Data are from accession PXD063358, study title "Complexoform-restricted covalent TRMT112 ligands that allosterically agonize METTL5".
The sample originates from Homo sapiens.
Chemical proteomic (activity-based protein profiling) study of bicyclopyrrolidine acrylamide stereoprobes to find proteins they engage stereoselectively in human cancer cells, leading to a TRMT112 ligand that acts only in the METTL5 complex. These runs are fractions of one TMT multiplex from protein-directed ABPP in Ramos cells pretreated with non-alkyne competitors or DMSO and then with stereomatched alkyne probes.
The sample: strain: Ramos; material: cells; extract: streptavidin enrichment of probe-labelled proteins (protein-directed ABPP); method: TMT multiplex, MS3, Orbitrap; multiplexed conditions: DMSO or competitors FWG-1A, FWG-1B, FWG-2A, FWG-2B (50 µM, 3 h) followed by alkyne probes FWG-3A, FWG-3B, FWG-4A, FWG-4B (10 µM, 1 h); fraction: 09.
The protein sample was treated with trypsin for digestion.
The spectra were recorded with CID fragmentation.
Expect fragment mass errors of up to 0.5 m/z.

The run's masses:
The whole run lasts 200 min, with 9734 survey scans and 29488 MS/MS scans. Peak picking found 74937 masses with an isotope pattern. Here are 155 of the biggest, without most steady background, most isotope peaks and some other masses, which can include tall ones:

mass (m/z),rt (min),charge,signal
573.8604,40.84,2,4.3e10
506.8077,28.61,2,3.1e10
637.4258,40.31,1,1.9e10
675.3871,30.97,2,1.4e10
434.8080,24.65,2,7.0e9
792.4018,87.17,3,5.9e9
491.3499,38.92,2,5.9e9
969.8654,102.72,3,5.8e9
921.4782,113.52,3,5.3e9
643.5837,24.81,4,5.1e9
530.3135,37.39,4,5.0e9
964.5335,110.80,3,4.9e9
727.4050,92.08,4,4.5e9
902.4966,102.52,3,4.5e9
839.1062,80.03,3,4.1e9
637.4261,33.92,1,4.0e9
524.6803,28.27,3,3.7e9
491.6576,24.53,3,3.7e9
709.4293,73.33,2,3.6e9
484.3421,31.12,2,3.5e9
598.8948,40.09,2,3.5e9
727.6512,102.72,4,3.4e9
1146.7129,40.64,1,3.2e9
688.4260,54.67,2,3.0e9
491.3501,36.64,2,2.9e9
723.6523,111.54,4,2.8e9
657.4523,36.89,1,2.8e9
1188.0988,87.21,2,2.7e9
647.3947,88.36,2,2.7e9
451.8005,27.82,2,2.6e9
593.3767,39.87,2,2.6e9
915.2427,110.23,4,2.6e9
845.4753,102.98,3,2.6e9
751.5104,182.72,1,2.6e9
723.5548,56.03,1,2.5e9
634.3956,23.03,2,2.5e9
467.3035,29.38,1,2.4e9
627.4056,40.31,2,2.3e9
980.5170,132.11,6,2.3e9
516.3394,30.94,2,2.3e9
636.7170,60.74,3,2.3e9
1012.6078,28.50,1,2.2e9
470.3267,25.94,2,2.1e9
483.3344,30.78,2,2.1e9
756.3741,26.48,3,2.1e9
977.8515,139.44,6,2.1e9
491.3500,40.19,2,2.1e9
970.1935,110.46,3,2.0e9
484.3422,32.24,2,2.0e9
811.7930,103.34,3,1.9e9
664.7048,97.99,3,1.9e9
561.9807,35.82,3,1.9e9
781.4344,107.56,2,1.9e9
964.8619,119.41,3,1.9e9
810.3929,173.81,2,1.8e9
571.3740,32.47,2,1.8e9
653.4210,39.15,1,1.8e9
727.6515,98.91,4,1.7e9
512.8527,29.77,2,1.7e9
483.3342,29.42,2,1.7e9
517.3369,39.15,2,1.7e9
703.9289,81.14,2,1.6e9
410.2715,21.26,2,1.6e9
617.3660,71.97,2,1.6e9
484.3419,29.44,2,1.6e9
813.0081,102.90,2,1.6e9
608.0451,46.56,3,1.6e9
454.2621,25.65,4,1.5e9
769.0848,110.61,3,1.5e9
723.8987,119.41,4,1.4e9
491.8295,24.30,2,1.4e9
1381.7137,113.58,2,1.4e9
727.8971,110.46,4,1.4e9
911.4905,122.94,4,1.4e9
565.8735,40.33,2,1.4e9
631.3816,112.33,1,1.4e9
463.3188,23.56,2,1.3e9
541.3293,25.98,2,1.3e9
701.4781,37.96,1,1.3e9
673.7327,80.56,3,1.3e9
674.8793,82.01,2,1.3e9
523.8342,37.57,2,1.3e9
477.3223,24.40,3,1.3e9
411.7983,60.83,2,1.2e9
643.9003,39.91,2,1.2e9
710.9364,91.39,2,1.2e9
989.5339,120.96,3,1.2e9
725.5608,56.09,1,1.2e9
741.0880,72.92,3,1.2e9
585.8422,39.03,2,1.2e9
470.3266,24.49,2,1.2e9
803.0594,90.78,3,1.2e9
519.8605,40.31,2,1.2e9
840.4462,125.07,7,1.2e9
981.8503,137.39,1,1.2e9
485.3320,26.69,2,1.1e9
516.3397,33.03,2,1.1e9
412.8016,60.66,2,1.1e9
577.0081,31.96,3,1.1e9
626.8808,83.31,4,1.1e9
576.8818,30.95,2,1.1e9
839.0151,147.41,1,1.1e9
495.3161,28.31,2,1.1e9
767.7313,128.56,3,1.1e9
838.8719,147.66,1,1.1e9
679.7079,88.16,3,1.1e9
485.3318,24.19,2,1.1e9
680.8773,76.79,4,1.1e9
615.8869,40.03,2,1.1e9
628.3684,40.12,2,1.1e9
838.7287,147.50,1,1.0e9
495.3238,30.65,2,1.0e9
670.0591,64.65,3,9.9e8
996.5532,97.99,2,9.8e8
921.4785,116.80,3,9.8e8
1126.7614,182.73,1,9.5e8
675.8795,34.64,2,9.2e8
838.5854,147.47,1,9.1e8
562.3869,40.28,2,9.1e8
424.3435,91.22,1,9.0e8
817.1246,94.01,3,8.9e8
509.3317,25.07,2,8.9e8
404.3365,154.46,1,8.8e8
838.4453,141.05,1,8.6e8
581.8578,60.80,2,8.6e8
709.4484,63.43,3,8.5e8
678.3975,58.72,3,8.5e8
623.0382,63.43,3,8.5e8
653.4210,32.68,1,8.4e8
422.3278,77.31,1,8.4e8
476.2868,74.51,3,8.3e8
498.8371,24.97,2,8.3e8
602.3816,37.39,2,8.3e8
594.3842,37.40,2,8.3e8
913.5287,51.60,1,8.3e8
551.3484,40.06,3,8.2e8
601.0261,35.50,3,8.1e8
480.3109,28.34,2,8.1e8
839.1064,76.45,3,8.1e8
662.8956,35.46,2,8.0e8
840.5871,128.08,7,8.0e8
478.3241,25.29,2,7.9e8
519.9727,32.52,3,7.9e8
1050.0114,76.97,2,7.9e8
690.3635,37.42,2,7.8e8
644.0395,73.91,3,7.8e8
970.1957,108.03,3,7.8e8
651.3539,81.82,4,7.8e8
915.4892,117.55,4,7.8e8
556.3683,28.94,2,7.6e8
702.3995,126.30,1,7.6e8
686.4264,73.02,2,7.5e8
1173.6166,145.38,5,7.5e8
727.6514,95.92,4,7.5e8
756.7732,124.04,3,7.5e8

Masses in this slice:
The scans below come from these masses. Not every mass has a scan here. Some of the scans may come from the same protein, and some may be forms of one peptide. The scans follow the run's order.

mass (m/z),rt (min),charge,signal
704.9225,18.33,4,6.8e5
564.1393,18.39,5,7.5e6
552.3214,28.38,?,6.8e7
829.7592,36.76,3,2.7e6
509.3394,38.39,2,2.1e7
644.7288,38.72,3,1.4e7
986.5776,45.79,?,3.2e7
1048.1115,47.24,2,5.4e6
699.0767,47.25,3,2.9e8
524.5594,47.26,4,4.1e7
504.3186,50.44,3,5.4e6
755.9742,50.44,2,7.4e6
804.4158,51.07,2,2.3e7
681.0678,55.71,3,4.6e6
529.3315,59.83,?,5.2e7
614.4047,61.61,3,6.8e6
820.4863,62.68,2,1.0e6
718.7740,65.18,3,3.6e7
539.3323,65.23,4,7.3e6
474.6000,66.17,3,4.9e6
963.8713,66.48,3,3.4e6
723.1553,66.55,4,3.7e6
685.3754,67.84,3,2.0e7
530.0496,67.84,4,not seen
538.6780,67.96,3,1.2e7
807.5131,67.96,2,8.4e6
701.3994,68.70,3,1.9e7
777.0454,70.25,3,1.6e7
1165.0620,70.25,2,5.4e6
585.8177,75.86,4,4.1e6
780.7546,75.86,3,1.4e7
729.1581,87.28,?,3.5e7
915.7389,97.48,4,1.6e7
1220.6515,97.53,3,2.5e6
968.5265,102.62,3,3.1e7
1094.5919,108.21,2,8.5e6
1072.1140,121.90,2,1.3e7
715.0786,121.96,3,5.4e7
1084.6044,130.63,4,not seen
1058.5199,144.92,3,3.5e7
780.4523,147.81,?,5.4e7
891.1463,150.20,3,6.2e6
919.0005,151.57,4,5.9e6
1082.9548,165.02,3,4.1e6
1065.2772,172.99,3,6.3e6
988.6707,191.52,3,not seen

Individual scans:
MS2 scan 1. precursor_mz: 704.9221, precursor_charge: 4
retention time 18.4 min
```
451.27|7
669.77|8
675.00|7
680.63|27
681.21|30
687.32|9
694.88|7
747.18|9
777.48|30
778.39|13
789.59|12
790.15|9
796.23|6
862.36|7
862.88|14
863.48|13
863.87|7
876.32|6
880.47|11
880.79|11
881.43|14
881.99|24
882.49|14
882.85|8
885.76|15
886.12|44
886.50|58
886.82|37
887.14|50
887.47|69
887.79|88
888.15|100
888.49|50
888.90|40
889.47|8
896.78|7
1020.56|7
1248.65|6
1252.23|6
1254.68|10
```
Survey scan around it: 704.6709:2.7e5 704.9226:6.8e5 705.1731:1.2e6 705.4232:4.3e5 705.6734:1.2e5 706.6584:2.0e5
Peak annotations: y1 (451.27), y3 (680.63), y4 (777.48), b10++ (1020.56), b12+++ (747.18), b13+++ (789.59), y4 M+1 (778.39)
Suggested sequence: [TMTpro]-RK[TMTpro]PSNASEK[TMTpro]EPTQK[TMTpro]
Confidence: 99%
From: SAM and SH3 domain-containing protein 3 (SASH3, O75995)

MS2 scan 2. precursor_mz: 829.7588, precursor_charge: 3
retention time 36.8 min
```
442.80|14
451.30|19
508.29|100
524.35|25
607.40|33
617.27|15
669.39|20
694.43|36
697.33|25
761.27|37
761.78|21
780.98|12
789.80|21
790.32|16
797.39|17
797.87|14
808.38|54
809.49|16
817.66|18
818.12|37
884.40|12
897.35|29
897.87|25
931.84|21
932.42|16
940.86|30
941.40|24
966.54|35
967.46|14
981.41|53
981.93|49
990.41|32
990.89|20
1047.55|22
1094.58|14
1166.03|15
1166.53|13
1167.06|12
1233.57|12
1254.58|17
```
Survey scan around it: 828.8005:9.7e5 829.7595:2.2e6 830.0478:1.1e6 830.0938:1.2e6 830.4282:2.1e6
Peak annotations: y1 (451.30), y2 (508.29), y3 (607.40), y4 (694.43), y5 (808.38), y7 (966.54), y8 (1094.58), y9 (1254.58), b3 (669.39), b6 (884.40), b6++ (442.80), b7 (1047.55), b7++ (524.35), b8 (1233.57), b8++ (617.27), b9++ (697.33), b10++ (761.27), b11++ (789.80), b13++ (897.35), b14++ (940.86), b15++ (990.41), b11-H2O++ (780.98), b15-H2O++ (981.41), b14-NH3++ or b14-H2O++ (932.42), y5 M+1 (809.49), y7 M+1 (967.46)
Suggested sequence: [TMTpro]-VQHSGAYWC[Carbamidomethyl]QGTNSVGK[TMTpro]
Confidence: 99%
From: B-cell receptor CD22 (CD22, P20273)

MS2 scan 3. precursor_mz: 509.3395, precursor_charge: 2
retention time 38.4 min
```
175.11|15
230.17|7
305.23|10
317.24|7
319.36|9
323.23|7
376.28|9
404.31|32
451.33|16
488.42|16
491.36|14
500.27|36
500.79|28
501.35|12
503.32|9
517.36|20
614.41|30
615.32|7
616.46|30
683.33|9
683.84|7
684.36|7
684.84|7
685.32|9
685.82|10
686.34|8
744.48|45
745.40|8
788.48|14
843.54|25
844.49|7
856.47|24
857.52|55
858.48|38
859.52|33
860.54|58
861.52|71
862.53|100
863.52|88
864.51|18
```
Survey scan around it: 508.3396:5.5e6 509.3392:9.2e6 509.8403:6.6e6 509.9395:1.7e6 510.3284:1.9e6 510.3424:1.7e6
Peak annotations: y1 (175.11), y5 (501.35), y6 (614.41), b1 (404.31), b2 (517.36), b3 (616.46), b6 (843.54), a1 (376.28), p-H2O++ (500.27), y6 M+1 (615.32), b6 M+1 (844.49)
Suggested sequence: [TMTpro]-VLVGGLR
Confidence: 45%
Alternative assignments: [TMTpro]-VLVLGGR (confidence 15%)
More than one sequence is compatible with the scan.

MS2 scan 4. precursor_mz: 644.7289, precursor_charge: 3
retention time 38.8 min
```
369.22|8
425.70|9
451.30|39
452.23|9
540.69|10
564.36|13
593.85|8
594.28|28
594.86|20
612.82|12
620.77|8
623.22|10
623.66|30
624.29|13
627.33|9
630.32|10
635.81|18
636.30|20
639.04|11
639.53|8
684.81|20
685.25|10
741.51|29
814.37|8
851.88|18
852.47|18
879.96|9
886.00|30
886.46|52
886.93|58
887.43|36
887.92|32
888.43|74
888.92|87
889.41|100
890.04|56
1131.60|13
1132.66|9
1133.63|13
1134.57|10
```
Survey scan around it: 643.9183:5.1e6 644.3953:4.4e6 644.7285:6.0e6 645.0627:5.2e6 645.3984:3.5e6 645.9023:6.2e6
Peak annotations: y1 (451.30), y2 (564.36), y4 (852.47), b1++ (369.22), b2++ (425.70), b4++ (540.69), b5++ (620.77), b6++ (684.81), b7++ (741.51), p-H2O+++ (639.04), y1 M+1 (452.23)
Suggested sequence: [TMTpro]-K[TMTpro]LTEC[Carbamidomethyl]QLK[TMTpro]
Confidence: 90%
From: Double-stranded RNA-specific adenosine deaminase (ADAR, P55265)

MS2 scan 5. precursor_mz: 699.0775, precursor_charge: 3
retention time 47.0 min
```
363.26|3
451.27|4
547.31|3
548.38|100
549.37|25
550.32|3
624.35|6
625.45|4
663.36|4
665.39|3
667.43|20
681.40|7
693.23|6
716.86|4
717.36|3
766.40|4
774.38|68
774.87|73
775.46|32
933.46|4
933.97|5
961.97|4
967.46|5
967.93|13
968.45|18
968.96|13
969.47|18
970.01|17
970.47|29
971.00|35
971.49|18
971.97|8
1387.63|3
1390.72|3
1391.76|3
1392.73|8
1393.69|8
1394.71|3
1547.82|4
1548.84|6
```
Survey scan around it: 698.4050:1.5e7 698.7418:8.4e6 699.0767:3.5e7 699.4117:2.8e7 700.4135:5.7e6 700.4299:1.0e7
Peak annotations: y2 (548.38), y3 (663.36), y6++ (665.39), b5 (766.40), b8++ (716.86), b9 (1547.82), b9++ (774.87), p-H2O+++ (693.23), y2 M+1 (549.37)
Suggested sequence: [TMTpro]-SSSISSFK[TMTpro]DPK[TMTpro]
Confidence: 90%
From: Plastin-2 (LCP1, P13796)

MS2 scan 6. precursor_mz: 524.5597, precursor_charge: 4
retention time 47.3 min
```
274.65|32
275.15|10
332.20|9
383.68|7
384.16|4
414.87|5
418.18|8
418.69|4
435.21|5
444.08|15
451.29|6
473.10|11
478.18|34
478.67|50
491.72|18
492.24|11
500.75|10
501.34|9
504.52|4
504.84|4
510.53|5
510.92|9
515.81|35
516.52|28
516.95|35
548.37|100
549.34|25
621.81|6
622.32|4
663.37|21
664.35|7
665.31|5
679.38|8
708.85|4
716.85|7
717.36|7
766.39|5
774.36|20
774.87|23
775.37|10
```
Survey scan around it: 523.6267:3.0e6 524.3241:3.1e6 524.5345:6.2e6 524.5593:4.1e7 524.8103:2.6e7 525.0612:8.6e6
Same neutral mass as scan 5, at another charge and at about the same time. Recurring here: that scan's b5, b8++, b9++, y2 and y3.
Peak annotations: y2 (548.37), y2++ (274.65), y3 (663.37), y3++ (332.20), y5++ (621.81), y6+++ (444.08), y7+++ (473.10), y8+++ (510.92), b4 (679.38), b5 (766.39), b5++ (383.68), b7++ (500.75), b8++ (716.85), b9++ (774.87), b6-H2O++ (418.18), b7-H2O++ (491.72), y2 M+1 (549.34), y3 M+1 (664.35)
Suggested sequence: [TMTpro]-SSSISSFK[TMTpro]DPK[TMTpro]
Confidence: 99%
From: Plastin-2 (LCP1, P13796)

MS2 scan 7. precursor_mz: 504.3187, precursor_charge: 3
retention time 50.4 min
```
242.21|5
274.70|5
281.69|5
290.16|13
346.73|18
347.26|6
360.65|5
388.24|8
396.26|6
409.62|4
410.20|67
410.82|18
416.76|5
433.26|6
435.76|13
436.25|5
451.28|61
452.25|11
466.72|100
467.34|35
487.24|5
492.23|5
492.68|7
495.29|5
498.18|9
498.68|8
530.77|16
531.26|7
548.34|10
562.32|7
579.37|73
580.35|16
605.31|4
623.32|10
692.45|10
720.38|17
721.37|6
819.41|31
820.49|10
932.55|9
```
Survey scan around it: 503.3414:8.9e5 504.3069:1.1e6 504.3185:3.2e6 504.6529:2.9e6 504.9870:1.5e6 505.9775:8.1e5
Peak annotations: y1 (451.28), y2 (579.37), y2++ (290.16), y3 (692.45), y3++ (346.73), y4++ (396.26), b4 (720.38), b4++ (360.65), b5 (819.41), b5++ (410.20), b6 (932.55), b6++ (466.72), b7++ (530.77), y1-H2O (433.26), y2-NH3 (562.32), y1 M+1 (452.25), y2 M+1 (580.35), b4 M+1 (721.37), b5 M+1 (820.49)
Suggested sequence: [TMTpro]-VSTQVLQK[TMTpro]
Confidence: 99%
From: Dedicator of cytokinesis protein 8 (DOCK8, Q8NF50)

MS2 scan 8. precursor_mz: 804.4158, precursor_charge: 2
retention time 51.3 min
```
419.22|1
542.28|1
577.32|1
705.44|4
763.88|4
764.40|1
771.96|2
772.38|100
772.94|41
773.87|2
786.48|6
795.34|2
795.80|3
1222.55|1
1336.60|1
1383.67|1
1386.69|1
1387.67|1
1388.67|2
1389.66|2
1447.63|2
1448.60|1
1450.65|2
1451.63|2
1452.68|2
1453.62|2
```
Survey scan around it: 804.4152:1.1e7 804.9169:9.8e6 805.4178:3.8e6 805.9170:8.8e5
Peak annotations: b8 (1222.55), b9 (1336.60)
Suggested sequence: [TMTpro]-NWM[Oxidation]NSLGVNPR
Confidence: 90%
From: Plastin-2 (LCP1, P13796)

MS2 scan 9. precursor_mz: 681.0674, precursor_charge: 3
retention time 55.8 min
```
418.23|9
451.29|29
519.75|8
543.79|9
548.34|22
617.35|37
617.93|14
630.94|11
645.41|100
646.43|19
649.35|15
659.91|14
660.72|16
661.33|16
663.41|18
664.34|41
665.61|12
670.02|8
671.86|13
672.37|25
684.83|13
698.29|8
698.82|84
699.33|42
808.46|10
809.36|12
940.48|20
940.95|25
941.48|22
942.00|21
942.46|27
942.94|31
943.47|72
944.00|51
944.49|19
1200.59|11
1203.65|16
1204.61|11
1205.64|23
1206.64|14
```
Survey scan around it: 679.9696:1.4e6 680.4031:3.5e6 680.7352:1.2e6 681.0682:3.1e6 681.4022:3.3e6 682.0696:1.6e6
Peak annotations: y1 (451.29), y2 (548.34), y3 (645.41), y4 (808.46), b4++ (543.79), b5++ (617.35), b6++ (698.82), y3 M+1 (646.43)
Suggested sequence: [TMTpro]-EGYK[TMTpro]FYPPK[TMTpro]
Confidence: 99%
From: Bifunctional phosphoribosylaminoimidazole carboxylase/phosphoribosylaminoimidazole succinocarboxamide synthetase (PAICS, P22234)

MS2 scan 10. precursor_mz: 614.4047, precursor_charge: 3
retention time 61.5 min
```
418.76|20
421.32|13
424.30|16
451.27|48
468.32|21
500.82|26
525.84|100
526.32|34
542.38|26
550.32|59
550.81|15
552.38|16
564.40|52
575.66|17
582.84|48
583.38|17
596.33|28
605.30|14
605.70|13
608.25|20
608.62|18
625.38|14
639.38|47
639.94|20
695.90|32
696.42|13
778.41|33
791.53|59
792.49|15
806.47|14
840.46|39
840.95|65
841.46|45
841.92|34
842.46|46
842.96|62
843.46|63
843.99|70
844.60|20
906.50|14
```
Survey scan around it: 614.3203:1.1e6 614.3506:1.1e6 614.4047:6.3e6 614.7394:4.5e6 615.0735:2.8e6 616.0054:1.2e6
Peak annotations: y1 (451.27), y4 (791.53), b4++ (525.84), b5++ (582.84), b6++ (639.38), b7++ (695.90), p-H2O+++ (608.62), y4 M+1 (792.49)
Suggested sequence: [TMTpro]-K[TMTpro]AEILINK[TMTpro]
Confidence: 70%
Alternative assignments: [TMTpro]-NALK[TMTpro]ELLK[TMTpro] (confidence 10%)
More than one sequence is compatible with the scan.
From: Microtubule-associated tumor suppressor 1 (MTUS1, Q9ULD2), if the peptide is right

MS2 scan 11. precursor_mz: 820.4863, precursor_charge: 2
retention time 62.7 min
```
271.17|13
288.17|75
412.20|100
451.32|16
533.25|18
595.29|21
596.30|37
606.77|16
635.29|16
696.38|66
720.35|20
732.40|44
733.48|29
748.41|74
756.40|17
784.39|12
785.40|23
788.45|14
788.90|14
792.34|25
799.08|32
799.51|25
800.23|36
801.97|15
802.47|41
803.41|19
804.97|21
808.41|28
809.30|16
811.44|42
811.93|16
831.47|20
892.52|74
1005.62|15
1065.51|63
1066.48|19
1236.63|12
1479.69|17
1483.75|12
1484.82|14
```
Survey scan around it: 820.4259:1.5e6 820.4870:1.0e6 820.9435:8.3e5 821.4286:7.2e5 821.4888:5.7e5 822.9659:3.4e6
Peak annotations: y1 (451.32), y3 (595.29), y6 (892.52), y7 (1005.62), y9 (1236.63), b3 (635.29), b4 (748.41), a4 (720.35), p-H2O++ (811.44)
Suggested sequence: [TMTpro]-VC[Carbamidomethyl]ALPTVSGK[TMTpro]
Confidence: 98%
From: M-phase inducer phosphatase 3 (CDC25C, P30307)

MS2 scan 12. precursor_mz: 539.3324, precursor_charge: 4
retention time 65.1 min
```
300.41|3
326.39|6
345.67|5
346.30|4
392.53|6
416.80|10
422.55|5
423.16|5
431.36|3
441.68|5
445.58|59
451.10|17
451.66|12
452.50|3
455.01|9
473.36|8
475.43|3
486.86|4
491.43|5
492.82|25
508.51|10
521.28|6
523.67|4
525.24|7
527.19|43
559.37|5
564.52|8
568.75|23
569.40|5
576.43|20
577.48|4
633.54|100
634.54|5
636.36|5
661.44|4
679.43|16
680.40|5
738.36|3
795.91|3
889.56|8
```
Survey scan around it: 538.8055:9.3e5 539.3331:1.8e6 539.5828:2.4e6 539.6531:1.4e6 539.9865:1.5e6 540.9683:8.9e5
Peak annotations: y1 (451.10), y2 (564.52), y3 (679.43), y5 (889.56), y5++ (445.58), y8+++ (527.19), b2 (475.43), b3 (576.43), b6++ (633.54), b3 M+1 (577.48), y3 M+1 (680.40)
Suggested sequence: [TMTpro]-GITPC[Carbamidomethyl]K[TMTpro]PIDIK[TMTpro]
Confidence: 99%
From: Dihydroxyacetone phosphate acyltransferase (GNPAT, O15228)

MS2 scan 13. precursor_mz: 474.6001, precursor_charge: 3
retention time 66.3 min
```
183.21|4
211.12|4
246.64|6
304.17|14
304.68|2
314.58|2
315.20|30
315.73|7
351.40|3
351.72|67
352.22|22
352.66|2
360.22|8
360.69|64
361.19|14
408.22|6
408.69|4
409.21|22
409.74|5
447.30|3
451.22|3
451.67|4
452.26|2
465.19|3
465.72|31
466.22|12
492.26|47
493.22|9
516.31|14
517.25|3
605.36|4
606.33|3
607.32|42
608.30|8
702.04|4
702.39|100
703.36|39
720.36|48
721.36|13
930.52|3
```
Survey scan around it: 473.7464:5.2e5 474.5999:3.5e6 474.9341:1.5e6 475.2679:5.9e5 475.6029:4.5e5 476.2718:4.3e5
Peak annotations: y4 (492.26), y4++ (246.64), y5 (605.36), y6 (702.39), y6++ (351.72), y7++ (408.22), b2 (447.30), b3 (607.32), b3++ (304.17), b4 (720.36), b4++ (360.69), b5++ (409.21), b6 (930.52), b6++ (465.72), y4 M+1 (493.22), b3 M+1 (608.30), y6 M+1 (703.36), b4 M+1 (721.36)
Suggested sequence: [TMTpro]-AAC[Carbamidomethyl]LPLPGYR
Confidence: 99%
From: Plastin-2 (LCP1, P13796)

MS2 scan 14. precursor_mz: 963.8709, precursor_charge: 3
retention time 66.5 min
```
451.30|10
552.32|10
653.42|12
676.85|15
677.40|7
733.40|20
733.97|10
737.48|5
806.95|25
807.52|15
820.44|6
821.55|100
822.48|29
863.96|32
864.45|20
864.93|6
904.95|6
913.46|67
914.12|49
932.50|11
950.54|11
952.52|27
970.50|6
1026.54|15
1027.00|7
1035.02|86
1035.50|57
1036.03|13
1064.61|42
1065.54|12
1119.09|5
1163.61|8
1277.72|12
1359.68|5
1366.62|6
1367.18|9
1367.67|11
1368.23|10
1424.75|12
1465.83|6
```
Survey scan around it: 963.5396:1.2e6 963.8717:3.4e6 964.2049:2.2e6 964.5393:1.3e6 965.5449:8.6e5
Peak annotations: y1 (451.30), y2 (552.32), y3 (653.42), y5 (821.55), y6 (950.54), y7 (1064.61), y8 (1163.61), y9 (1277.72), y10 (1424.75), b1 (737.48), b6++ (676.85), b7 (1465.83), b7++ (733.40), b8++ (806.95), b9++ (863.96), b10++ (913.46), b11++ (970.50), b12++ (1035.02), b14++ (1119.09), y6-H2O (932.50), b12-NH3++ or b12-H2O++ (1026.54), y5 M+1 (822.48), y7 M+1 (1065.54)
Suggested sequence: [TMTpro]-K[TMTpro]INNNC[Carbamidomethyl]IFNVNEPATTK[TMTpro]
Confidence: 99%
From: Dihydroxyacetone phosphate acyltransferase (GNPAT, O15228)

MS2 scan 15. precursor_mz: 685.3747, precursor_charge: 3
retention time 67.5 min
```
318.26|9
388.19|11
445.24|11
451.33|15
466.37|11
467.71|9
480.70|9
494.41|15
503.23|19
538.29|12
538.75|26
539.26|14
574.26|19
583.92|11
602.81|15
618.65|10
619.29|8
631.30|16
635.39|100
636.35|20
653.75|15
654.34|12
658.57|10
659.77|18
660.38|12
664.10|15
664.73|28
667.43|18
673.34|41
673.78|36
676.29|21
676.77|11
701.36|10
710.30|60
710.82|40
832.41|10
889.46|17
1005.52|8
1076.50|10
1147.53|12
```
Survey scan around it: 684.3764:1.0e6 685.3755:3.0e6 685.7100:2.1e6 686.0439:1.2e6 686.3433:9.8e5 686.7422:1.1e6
Peak annotations: y1 (451.33), y2 (538.29), y3 (635.39), y3++ (318.26), b7 (1005.52), b8 (1076.50), b8++ (538.75), b9 (1147.53), b10++ (602.81), b12++ (659.77), b13++ (710.30), y6-H2O (832.41), y7-H2O (889.46), b13-H2O++ (701.36), b9++ or b2-H2O (574.26), b11++ or b3-H2O (631.30), y3 M+1 (636.35)
Suggested sequence: [TMTpro]-TWGDLGAAAGGGTPSK[TMTpro]
Confidence: 90%
From: cAMP-dependent protein kinase type II-beta regulatory subunit (PRKAR2B, P31323)

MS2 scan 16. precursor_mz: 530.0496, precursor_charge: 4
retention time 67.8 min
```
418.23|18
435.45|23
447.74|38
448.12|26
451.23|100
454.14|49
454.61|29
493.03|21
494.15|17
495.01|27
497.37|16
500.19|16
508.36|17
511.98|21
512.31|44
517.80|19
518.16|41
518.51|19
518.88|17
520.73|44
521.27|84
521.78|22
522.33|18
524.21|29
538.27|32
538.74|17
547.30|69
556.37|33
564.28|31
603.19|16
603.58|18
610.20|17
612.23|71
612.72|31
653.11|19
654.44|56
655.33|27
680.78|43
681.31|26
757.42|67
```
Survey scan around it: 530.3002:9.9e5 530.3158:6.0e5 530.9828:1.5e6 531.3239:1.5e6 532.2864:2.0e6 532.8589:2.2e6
Peak annotations: y1 (451.23), y2 (538.27), y6++ (538.74), y7++ (612.23), y8++ (680.78), b1 (418.23), b2 (547.30), b4 (757.42), b5++ (447.74), b6++ (521.27)
Suggested sequence: [TMTpro]-LEPLHFLQC[Carbamidomethyl]HSK[TMTpro]
Confidence: 99%
From: Leucine-rich repeat and WD repeat-containing protein 1 (LRWD1, Q9UFC0)

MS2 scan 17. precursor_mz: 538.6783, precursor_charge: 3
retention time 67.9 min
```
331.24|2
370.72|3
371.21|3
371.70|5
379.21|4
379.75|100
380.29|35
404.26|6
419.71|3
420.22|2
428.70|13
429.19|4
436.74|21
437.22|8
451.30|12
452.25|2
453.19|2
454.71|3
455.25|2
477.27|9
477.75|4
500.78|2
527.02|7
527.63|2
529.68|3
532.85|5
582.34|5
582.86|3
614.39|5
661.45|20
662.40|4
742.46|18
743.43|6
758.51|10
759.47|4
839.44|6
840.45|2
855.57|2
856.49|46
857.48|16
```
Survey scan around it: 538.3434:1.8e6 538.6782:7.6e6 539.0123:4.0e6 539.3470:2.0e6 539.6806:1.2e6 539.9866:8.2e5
Peak annotations: y1 (451.30), y3 (661.45), y3++ (331.24), y4 (758.51), y4++ (379.75), y5++ (436.74), b1 (404.26), b3 (614.39), b4 (742.46), b5 (856.49), b5++ (428.70), b6++ (477.27), b8++ (582.34), b5-NH3 (839.44), b5-H2O++ (419.71), y1 M+1 (452.25), y3 M+1 (662.40), b4 M+1 (743.43), y4 M+1 (759.47), b5-NH3 M+1 (840.45), b5 M+1 (857.48)
Suggested sequence: [TMTpro]-VPLQNPPIK[TMTpro]
Confidence: 99%
From: Dedicator of cytokinesis protein 8 (DOCK8, Q8NF50)

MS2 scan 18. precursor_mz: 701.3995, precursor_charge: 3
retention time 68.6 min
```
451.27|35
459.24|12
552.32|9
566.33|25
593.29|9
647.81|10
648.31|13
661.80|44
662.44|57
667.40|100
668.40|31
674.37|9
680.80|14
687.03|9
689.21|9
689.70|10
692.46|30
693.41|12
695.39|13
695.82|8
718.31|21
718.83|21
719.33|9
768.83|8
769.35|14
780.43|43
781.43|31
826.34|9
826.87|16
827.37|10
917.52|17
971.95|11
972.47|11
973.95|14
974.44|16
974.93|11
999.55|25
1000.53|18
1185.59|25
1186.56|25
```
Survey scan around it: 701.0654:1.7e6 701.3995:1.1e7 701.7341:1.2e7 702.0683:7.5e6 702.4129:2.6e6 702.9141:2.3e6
Peak annotations: y1 (451.27), y2 (566.33), y3 (667.40), y4 (780.43), y5 (917.52), y5++ (459.24), y6++ (552.32), b4 (692.46), b7 (999.55), b8 (1185.59), b8++ (593.29), b9++ (661.80), b10++ (718.31), b11++ (768.83), y8-H2O++ (648.31), b4-H2O (674.37), b12++ or y12-H2O++ (826.34), p-H2O+++ (695.39), y3 M+1 (668.40), b4 M+1 (693.41), b7 M+1 (1000.53)
Suggested sequence: [TMTpro]-QGTTPPIWHLTDK[TMTpro]
Confidence: 99%
From: Double-stranded RNA-specific adenosine deaminase (ADAR, P55265)

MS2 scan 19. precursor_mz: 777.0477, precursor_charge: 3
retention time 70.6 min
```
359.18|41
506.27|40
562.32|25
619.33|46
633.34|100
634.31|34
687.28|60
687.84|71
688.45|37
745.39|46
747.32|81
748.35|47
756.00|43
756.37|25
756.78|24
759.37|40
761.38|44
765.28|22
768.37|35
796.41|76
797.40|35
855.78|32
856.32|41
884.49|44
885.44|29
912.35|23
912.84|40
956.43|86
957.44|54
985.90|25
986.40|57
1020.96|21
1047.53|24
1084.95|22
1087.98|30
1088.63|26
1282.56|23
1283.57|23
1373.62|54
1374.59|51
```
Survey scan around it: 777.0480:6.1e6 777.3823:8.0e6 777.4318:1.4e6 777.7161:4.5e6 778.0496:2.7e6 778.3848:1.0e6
Peak annotations: y3 (359.18), y4 (506.27), y5 (619.33), y6 (747.32), y8 (1047.53), y11 (1373.62), y11++ (687.28), b3 (562.32), b4 (633.34), b5 (796.41), b6 (956.43), b9 (1282.56), b12++ (856.32), b13++ (912.84), b14++ (986.40), y7 or y14++ (884.49), b15-NH3++ or b15-H2O++ (1020.96), b4 M+1 (634.31), y6 M+1 (748.35), b5 M+1 (797.40), b6 M+1 (957.44), y11 M+1 (1374.59)
Suggested sequence: [TMTpro]-SGLAYC[Carbamidomethyl]PNDYHQLFSPR
Confidence: 99%
From: Leupaxin (LPXN, O60711)

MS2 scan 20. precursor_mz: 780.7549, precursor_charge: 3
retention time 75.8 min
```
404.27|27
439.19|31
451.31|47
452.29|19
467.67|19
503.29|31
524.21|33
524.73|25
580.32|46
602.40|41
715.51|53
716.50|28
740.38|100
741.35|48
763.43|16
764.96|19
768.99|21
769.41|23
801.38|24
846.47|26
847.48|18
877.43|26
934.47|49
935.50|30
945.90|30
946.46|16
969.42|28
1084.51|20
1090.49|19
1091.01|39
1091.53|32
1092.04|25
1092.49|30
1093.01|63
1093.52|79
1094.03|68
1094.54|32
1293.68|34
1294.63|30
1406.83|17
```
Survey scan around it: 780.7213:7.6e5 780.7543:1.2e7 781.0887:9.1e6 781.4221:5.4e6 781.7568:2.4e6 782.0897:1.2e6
Peak annotations: y1 (451.31), y2 (580.32), y3 (740.38), y4 (877.43), y4++ (439.19), y5 (934.47), y5++ (467.67), y6++ (524.21), y15++ (969.42), b1 (404.27), b2 (503.29), b3 (602.40), b4 (715.51), b5 (846.47), b8 (1091.53), b10 (1293.68), b11 (1406.83), b13++ (801.38), b15++ (945.90), y1 M+1 (452.29), b4 M+1 (716.50), y3 M+1 (741.35), b5 M+1 (847.48), y5 M+1 (935.50), b10 M+1 (1294.63)
Suggested sequence: [TMTpro]-VVVLMGSTSDLGHC[Carbamidomethyl]EK[TMTpro]
Confidence: 99%
From: Bifunctional phosphoribosylaminoimidazole carboxylase/phosphoribosylaminoimidazole succinocarboxamide synthetase (PAICS, P22234)

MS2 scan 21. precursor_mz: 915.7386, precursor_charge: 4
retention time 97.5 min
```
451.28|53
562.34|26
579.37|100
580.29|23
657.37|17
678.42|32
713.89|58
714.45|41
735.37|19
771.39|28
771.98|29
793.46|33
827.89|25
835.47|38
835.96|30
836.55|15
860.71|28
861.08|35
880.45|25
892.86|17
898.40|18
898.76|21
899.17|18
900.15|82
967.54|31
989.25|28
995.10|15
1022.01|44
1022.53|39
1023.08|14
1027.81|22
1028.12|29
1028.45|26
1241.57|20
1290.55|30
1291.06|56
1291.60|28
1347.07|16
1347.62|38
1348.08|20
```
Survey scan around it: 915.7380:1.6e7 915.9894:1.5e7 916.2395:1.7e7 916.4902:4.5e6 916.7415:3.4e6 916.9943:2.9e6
Peak annotations: y1 (451.28), y2 (579.37), y3 (678.42), y4 (793.46), y5 (880.45), y6 (967.54), b6++ (657.37), b7++ (713.89), b8++ (771.39), b9++ (835.47), b13++ (1022.01), b16++ (1241.57), b17++ (1291.06), b18++ (1347.62), y2-NH3 (562.34), y2 M+1 (580.29)
Suggested sequence: [TMTpro]-K[TMTpro]FTSQLLDQGTSQC[Carbamidomethyl]YDVLSSDVQK[TMTpro]
Confidence: 99%
From: Dihydroxyacetone phosphate acyltransferase (GNPAT, O15228)

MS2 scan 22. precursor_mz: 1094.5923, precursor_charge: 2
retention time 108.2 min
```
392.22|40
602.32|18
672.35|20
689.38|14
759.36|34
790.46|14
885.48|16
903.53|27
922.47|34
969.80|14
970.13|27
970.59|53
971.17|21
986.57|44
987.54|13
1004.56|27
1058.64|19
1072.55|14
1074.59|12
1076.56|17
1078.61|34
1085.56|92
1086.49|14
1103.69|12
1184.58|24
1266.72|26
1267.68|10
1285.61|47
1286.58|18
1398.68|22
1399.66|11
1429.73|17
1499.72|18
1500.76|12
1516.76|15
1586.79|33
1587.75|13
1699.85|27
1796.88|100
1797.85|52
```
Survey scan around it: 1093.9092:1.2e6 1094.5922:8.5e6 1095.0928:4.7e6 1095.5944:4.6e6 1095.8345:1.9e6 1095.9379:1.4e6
Peak annotations: y6 (672.35), y7 (759.36), y8 (922.47), y10 (1184.58), y11 (1285.61), y12 (1398.68), y13 (1499.72), y14 (1586.79), y15 (1699.85), y16 (1796.88), b1 (392.22), b3 (602.32), b4 (689.38), b5 (790.46), b6 (903.53), b7 (1004.56), b8 (1103.69), b9 (1266.72), b10 (1429.73), b11 (1516.76), b6-H2O (885.48), b7-H2O (986.57), b7-H2O M+1 (987.54), b9 M+1 (1267.68), y11 M+1 (1286.58), y12 M+1 (1399.66), y13 M+1 (1500.76), y14 M+1 (1587.75), y16 M+1 (1797.85)
Suggested sequence: [TMTpro]-SPLSTLTVYYSPETIGR
Confidence: 99%
From: B-cell receptor CD22 (CD22, P20273)

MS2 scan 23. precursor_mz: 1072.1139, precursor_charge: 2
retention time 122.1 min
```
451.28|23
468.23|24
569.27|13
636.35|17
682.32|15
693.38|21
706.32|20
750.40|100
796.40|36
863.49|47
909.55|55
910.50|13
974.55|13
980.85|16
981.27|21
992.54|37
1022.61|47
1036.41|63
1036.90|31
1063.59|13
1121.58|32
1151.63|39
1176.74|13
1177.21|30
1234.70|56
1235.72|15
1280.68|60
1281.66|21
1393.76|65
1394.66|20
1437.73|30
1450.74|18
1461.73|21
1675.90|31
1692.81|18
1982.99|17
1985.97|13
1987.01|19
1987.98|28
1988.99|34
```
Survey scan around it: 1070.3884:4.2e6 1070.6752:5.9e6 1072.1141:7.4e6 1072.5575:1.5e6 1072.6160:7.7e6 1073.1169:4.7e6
Peak annotations: y1 (451.28), y3 (636.35), y4 (693.38), y5 (750.40), y6 (863.49), y7 (992.54), y8 (1121.58), y9 (1234.70), y11 (1461.73), y13 (1675.90), b1 (468.23), b2 (569.27), b3 (682.32), b4 (796.40), b5 (909.55), b6 (1022.61), b7 (1151.63), b8 (1280.68), b9 (1393.76), b10 (1450.74), b13 (1692.81), y7-H2O (974.55), b5 M+1 (910.50), y9 M+1 (1235.72), b8 M+1 (1281.66), b9 M+1 (1394.66)
Suggested sequence: [TMTpro]-YTLNILEEIGGGQK[TMTpro]
Confidence: 99%
From: Plastin-2 (LCP1, P13796)

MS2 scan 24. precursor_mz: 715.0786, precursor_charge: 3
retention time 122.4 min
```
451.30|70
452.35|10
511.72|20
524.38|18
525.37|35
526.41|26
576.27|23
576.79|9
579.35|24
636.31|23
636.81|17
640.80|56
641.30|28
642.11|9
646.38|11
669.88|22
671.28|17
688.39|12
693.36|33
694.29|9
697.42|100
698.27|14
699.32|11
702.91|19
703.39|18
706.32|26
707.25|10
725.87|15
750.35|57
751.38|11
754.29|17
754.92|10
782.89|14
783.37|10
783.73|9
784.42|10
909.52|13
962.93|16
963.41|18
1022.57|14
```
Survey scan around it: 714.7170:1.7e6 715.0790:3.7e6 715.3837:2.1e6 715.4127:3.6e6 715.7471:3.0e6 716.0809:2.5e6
The same neutral mass as scan 23, in a different charge state and at about the same time. Recurring here: that scan's b5, b6, y1, y3, y4 and y5.
Peak annotations: y1 (451.30), y2 (579.35), y3 (636.31), y4 (693.36), y5 (750.35), b5 (909.52), b6 (1022.57), b7++ (576.27), b8++ (640.80), b9++ (697.42), b10++ (725.87), b11++ (754.29), b12++ (782.89), b9-H2O++ (688.39), y1 M+1 (452.35), y4 M+1 (694.29), y5 M+1 (751.38)
Suggested sequence: [TMTpro]-YTLNILEEIGGGQK[TMTpro]
Confidence: 99%
From: Plastin-2 (LCP1, P13796)

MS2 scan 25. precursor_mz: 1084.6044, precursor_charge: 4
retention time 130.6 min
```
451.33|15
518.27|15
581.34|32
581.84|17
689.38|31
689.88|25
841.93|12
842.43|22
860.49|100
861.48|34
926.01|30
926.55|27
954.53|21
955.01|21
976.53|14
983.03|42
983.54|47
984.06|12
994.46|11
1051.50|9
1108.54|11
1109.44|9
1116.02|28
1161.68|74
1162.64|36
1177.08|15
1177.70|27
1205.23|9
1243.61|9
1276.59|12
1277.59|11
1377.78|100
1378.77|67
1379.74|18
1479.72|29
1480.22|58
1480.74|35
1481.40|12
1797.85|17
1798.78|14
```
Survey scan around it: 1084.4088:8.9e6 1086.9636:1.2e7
Peak annotations: y1 (451.33), y9 (1161.68), y9++ (581.34), y14++ (841.93), y16++ (926.01), y17++ (954.53), y18++ (983.03), y29++ (1480.22), b6 (860.49), b11 (1377.78), b11++ (689.38), b24++ (1243.61), b22-H2O++ (1177.08), b6 M+1 (861.48), y9 M+1 (1162.64), b11 M+1 (1378.77)
Suggested sequence: [TMTpro]-ASPATQPPPLLPPSATGPDATVGGPAPTPLLPPSATASVK[TMTpro]
Confidence: 60%
From: KH domain-containing, RNA-binding, signal transduction-associated protein 1 (KHDRBS1, Q07666), if the peptide is right

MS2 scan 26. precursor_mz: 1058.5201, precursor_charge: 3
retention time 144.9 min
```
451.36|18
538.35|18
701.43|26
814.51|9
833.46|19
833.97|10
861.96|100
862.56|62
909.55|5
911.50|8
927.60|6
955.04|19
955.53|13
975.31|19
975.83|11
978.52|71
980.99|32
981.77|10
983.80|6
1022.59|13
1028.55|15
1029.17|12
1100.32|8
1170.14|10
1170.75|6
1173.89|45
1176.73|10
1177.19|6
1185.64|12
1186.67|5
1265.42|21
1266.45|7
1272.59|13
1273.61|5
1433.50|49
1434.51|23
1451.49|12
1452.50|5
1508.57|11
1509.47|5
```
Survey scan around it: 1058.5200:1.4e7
Peak annotations: y1 (451.36), y2 (538.35), y3 (701.43), y4 (814.51), y5 (927.60), y13++ (833.46), y14++ (861.96), y15++ (911.50), y16++ (955.04), y17++ (1028.55), b11 (1265.42), b13 (1451.49), b14 (1508.57), y5-H2O (909.55), b10-H2O (1100.32), b13-H2O (1433.50), b11 M+1 (1266.45), b13-H2O M+1 (1434.51), b13 M+1 (1452.50), b14 M+1 (1509.47)
Suggested sequence: [Acetyl]-M[Oxidation]ESSSSSNSYFSVGPTSPSAVVLLYSK[TMTpro]
Confidence: 90%
From: Dihydroxyacetone phosphate acyltransferase (GNPAT, O15228)

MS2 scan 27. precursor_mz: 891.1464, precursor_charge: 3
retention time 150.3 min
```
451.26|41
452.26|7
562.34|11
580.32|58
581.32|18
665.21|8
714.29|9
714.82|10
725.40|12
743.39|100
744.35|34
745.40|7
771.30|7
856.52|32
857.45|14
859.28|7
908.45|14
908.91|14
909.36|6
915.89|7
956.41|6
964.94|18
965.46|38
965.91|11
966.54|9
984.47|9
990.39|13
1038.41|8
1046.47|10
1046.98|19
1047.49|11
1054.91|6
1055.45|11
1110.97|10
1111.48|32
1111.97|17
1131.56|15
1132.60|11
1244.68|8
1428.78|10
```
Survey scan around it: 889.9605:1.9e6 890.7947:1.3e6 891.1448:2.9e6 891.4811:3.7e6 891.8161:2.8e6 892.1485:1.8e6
Peak annotations: y1 (451.26), y2 (580.32), y3 (743.39), y4 (856.52), y5 (984.47), y6 (1131.56), y7 (1244.68), b12++ (665.21), b13++ (714.82), b14++ (771.30), b16++ (908.91), b17++ (965.46), b18++ (1046.98), b19++ (1111.48), y2-H2O (562.34), y3-H2O (725.40), y1 M+1 (452.26), y2 M+1 (581.32), y3 M+1 (744.35), y4 M+1 (857.45), y6 M+1 (1132.60)
Suggested sequence: VNHLYSDLSDALVIFQLYEK[TMTpro]
Confidence: 90%
From: Plastin-2 (LCP1, P13796)

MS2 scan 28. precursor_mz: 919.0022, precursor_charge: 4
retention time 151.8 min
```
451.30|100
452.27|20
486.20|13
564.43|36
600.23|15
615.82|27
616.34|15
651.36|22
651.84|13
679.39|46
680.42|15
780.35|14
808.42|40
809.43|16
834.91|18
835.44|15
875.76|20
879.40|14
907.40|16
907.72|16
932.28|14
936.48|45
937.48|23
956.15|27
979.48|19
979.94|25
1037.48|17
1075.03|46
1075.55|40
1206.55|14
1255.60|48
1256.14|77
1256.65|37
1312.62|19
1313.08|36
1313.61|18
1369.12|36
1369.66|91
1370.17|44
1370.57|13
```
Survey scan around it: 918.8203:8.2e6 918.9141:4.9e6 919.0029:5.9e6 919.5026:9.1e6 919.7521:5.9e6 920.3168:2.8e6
Peak annotations: y1 (451.30), y2 (564.43), y3 (679.39), y4 (808.42), y5 (879.40), y6 (936.48), b9++ (651.36), b16++ (979.94), b20++ (1206.55), b21++ (1256.14), b22++ (1313.08), b23++ (1369.66), y1 M+1 (452.27), y3 M+1 (680.42), y4 M+1 (809.43), y6 M+1 (937.48)
Suggested sequence: [TMTpro]-TIQENLNLALNSASAIGC[Carbamidomethyl]HVVNIGAEDLK[TMTpro]
Confidence: 90%
From: Plastin-2 (LCP1, P13796)

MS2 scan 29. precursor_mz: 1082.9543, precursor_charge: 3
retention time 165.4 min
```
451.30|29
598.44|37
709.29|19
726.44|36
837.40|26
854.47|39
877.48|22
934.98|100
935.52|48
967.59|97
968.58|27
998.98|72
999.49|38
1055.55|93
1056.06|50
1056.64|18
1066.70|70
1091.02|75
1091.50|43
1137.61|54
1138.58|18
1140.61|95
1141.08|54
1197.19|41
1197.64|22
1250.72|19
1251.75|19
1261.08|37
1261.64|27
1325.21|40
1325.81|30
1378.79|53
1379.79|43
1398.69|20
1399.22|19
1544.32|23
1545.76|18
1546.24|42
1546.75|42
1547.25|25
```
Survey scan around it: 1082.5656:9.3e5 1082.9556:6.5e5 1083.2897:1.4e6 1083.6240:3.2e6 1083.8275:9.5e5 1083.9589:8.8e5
Peak annotations: y1 (451.30), y2 (598.44), y3 (726.44), y4 (854.47), y5 (967.59), y6 (1066.70), y7 (1137.61), y8 (1250.72), y10 (1378.79), b11++ (934.98), b13++ (998.98), b14++ (1055.55), b15++ (1091.02), b16++ (1140.61), b17++ (1197.19), b18++ (1261.08), b19++ (1325.21), b20++ (1398.69), y4-NH3 (837.40), b10++ or y18+++ (877.48), y5 M+1 (968.58), y7 M+1 (1138.58)
Suggested sequence: [TMTpro]-AIEALK[TMTpro]EFNEDGALAVLQQFK[TMTpro]
Confidence: 99%
From: Heterogeneous nuclear ribonucleoprotein Q (SYNCRIP, O60506)

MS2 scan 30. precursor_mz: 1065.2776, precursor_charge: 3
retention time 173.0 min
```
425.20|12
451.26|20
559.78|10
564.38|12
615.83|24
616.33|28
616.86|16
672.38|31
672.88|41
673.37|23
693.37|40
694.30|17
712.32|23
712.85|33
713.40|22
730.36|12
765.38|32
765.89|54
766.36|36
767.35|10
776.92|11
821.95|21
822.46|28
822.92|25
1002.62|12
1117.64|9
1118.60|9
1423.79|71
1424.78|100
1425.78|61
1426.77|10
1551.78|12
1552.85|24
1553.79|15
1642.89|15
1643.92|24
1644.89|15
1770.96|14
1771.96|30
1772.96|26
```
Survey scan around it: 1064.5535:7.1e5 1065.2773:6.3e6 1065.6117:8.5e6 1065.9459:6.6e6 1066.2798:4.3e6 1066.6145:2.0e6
Peak annotations: y1 (451.26), y2 (564.38), y10 (1423.79), y10++ (712.85), y11 (1551.78), y11++ (776.92), b4 (693.37), b7 (1002.62), b8 (1117.64), b9++ (615.83), b10++ (672.38), b12++ (765.89), b13 (1642.89), b13++ (822.46), b14 (1770.96), b4 M+1 (694.30)
Suggested sequence: [TMTpro]-STSLPVLDLIDAIQPGSINYDLLK[TMTpro]
Confidence: 90%
From: Plastin-2 (LCP1, P13796)

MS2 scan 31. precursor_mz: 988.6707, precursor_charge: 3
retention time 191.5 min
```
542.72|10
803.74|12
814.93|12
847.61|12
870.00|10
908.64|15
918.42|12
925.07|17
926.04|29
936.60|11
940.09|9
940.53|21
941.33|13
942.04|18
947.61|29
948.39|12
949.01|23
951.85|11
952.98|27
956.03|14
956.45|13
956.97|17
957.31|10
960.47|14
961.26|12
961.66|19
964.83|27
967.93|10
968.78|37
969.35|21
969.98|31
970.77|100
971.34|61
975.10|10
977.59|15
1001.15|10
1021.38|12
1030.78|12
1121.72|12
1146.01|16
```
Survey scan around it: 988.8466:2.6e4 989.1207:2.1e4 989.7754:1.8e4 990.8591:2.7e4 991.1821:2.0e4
Peak annotations: none
Suggested sequence: unknown

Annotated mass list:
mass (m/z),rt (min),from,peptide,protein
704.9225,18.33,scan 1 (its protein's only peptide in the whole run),[TMTpro]-RK[TMTpro]PSNASEK[TMTpro]EPTQK[TMTpro],SASH3 (rests on one peptide)
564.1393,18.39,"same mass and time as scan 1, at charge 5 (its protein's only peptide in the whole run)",[TMTpro]-RK[TMTpro]PSNASEK[TMTpro]EPTQK[TMTpro],SASH3 (rests on one peptide)
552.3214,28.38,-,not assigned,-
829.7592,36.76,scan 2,[TMTpro]-VQHSGAYWC[Carbamidomethyl]QGTNSVGK[TMTpro],CD22
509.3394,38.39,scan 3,[TMTpro]-VLVGGLR (only a guess),-
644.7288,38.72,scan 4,[TMTpro]-K[TMTpro]LTEC[Carbamidomethyl]QLK[TMTpro],ADAR
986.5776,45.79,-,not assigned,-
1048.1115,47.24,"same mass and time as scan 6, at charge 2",[TMTpro]-SSSISSFK[TMTpro]DPK[TMTpro],LCP1
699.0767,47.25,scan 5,[TMTpro]-SSSISSFK[TMTpro]DPK[TMTpro],LCP1
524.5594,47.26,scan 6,[TMTpro]-SSSISSFK[TMTpro]DPK[TMTpro],LCP1
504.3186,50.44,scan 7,[TMTpro]-VSTQVLQK[TMTpro],DOCK8
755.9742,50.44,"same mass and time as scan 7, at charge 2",[TMTpro]-VSTQVLQK[TMTpro],DOCK8
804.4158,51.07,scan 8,[TMTpro]-NWM[Oxidation]NSLGVNPR,LCP1
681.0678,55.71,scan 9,[TMTpro]-EGYK[TMTpro]FYPPK[TMTpro],PAICS
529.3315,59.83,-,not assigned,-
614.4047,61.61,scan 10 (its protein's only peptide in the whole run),[TMTpro]-K[TMTpro]AEILINK[TMTpro] (uncertain),"MTUS1, if the peptide is right (rests on one peptide)"
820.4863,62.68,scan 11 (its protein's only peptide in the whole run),[TMTpro]-VC[Carbamidomethyl]ALPTVSGK[TMTpro],CDC25C (rests on one peptide)
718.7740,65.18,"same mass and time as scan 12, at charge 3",[TMTpro]-GITPC[Carbamidomethyl]K[TMTpro]PIDIK[TMTpro],GNPAT
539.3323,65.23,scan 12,[TMTpro]-GITPC[Carbamidomethyl]K[TMTpro]PIDIK[TMTpro],GNPAT
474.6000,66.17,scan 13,[TMTpro]-AAC[Carbamidomethyl]LPLPGYR,LCP1
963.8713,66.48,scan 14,[TMTpro]-K[TMTpro]INNNC[Carbamidomethyl]IFNVNEPATTK[TMTpro],GNPAT
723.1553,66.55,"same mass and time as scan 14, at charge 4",[TMTpro]-K[TMTpro]INNNC[Carbamidomethyl]IFNVNEPATTK[TMTpro],GNPAT
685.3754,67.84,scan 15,[TMTpro]-TWGDLGAAAGGGTPSK[TMTpro],PRKAR2B
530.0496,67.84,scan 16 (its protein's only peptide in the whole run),[TMTpro]-LEPLHFLQC[Carbamidomethyl]HSK[TMTpro],LRWD1 (rests on one peptide)
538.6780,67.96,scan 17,[TMTpro]-VPLQNPPIK[TMTpro],DOCK8
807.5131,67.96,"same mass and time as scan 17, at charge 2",[TMTpro]-VPLQNPPIK[TMTpro],DOCK8
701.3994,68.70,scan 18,[TMTpro]-QGTTPPIWHLTDK[TMTpro],ADAR
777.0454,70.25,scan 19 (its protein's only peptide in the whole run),[TMTpro]-SGLAYC[Carbamidomethyl]PNDYHQLFSPR,LPXN (rests on one peptide)
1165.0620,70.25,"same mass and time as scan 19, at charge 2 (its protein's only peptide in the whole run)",[TMTpro]-SGLAYC[Carbamidomethyl]PNDYHQLFSPR,LPXN (rests on one peptide)
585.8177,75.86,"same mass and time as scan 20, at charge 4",[TMTpro]-VVVLMGSTSDLGHC[Carbamidomethyl]EK[TMTpro],PAICS
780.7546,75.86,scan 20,[TMTpro]-VVVLMGSTSDLGHC[Carbamidomethyl]EK[TMTpro],PAICS
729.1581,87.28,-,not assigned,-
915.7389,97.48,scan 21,[TMTpro]-K[TMTpro]FTSQLLDQGTSQC[Carbamidomethyl]YDVLSSDVQK[TMTpro],GNPAT
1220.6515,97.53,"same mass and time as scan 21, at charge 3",[TMTpro]-K[TMTpro]FTSQLLDQGTSQC[Carbamidomethyl]YDVLSSDVQK[TMTpro],GNPAT
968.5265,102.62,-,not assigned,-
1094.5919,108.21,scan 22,[TMTpro]-SPLSTLTVYYSPETIGR,CD22
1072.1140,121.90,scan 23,[TMTpro]-YTLNILEEIGGGQK[TMTpro],LCP1
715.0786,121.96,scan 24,[TMTpro]-YTLNILEEIGGGQK[TMTpro],LCP1
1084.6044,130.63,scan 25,[TMTpro]-ASPATQPPPLLPPSATGPDATVGGPAPTPLLPPSATASVK[TMTpro] (uncertain),"KHDRBS1, if the peptide is right"
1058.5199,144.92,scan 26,[Acetyl]-M[Oxidation]ESSSSSNSYFSVGPTSPSAVVLLYSK[TMTpro],GNPAT
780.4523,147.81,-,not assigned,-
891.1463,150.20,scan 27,VNHLYSDLSDALVIFQLYEK[TMTpro],LCP1
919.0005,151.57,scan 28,[TMTpro]-TIQENLNLALNSASAIGC[Carbamidomethyl]HVVNIGAEDLK[TMTpro],LCP1
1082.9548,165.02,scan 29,[TMTpro]-AIEALK[TMTpro]EFNEDGALAVLQQFK[TMTpro],SYNCRIP
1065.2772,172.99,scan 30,[TMTpro]-STSLPVLDLIDAIQPGSINYDLLK[TMTpro],LCP1
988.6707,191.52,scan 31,not assigned,-

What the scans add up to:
- Scans 2 and 22: 2 peptides of B-cell receptor CD22 (CD22, P20273). These scans cover residues 651-667 and 670-686 of its 847 residues.
- Scans 4 and 18: 2 peptides of Double-stranded RNA-specific adenosine deaminase (ADAR, P55265). These scans cover residues 346-358 and 495-502 of its 1226 residues.
- Scans 5, 6, 8, 13, 23, 24, 27, 28 and 30: 7 peptides of Plastin-2 (LCP1, P13796). These scans cover residues 40-49, 189-217, 402-432, 502-515, 535-545 and 547-570 of its 627 residues.
- Scans 7 and 17: 2 peptides of Dedicator of cytokinesis protein 8 (DOCK8, Q8NF50). These scans cover residues 705-713 and 1349-1356 of its 2099 residues.
- Scans 9 and 20: 2 peptides of Bifunctional phosphoribosylaminoimidazole carboxylase/phosphoribosylaminoimidazole succinocarboxamide synthetase (PAICS, P22234). These scans cover residues 117-125 and 268-283 of its 425 residues.
- Scans 12, 14, 21 and 26: 4 peptides of Dihydroxyacetone phosphate acyltransferase (GNPAT, O15228). These scans cover residues 1-27, 62-72, 606-629 and 645-661 of its 680 residues.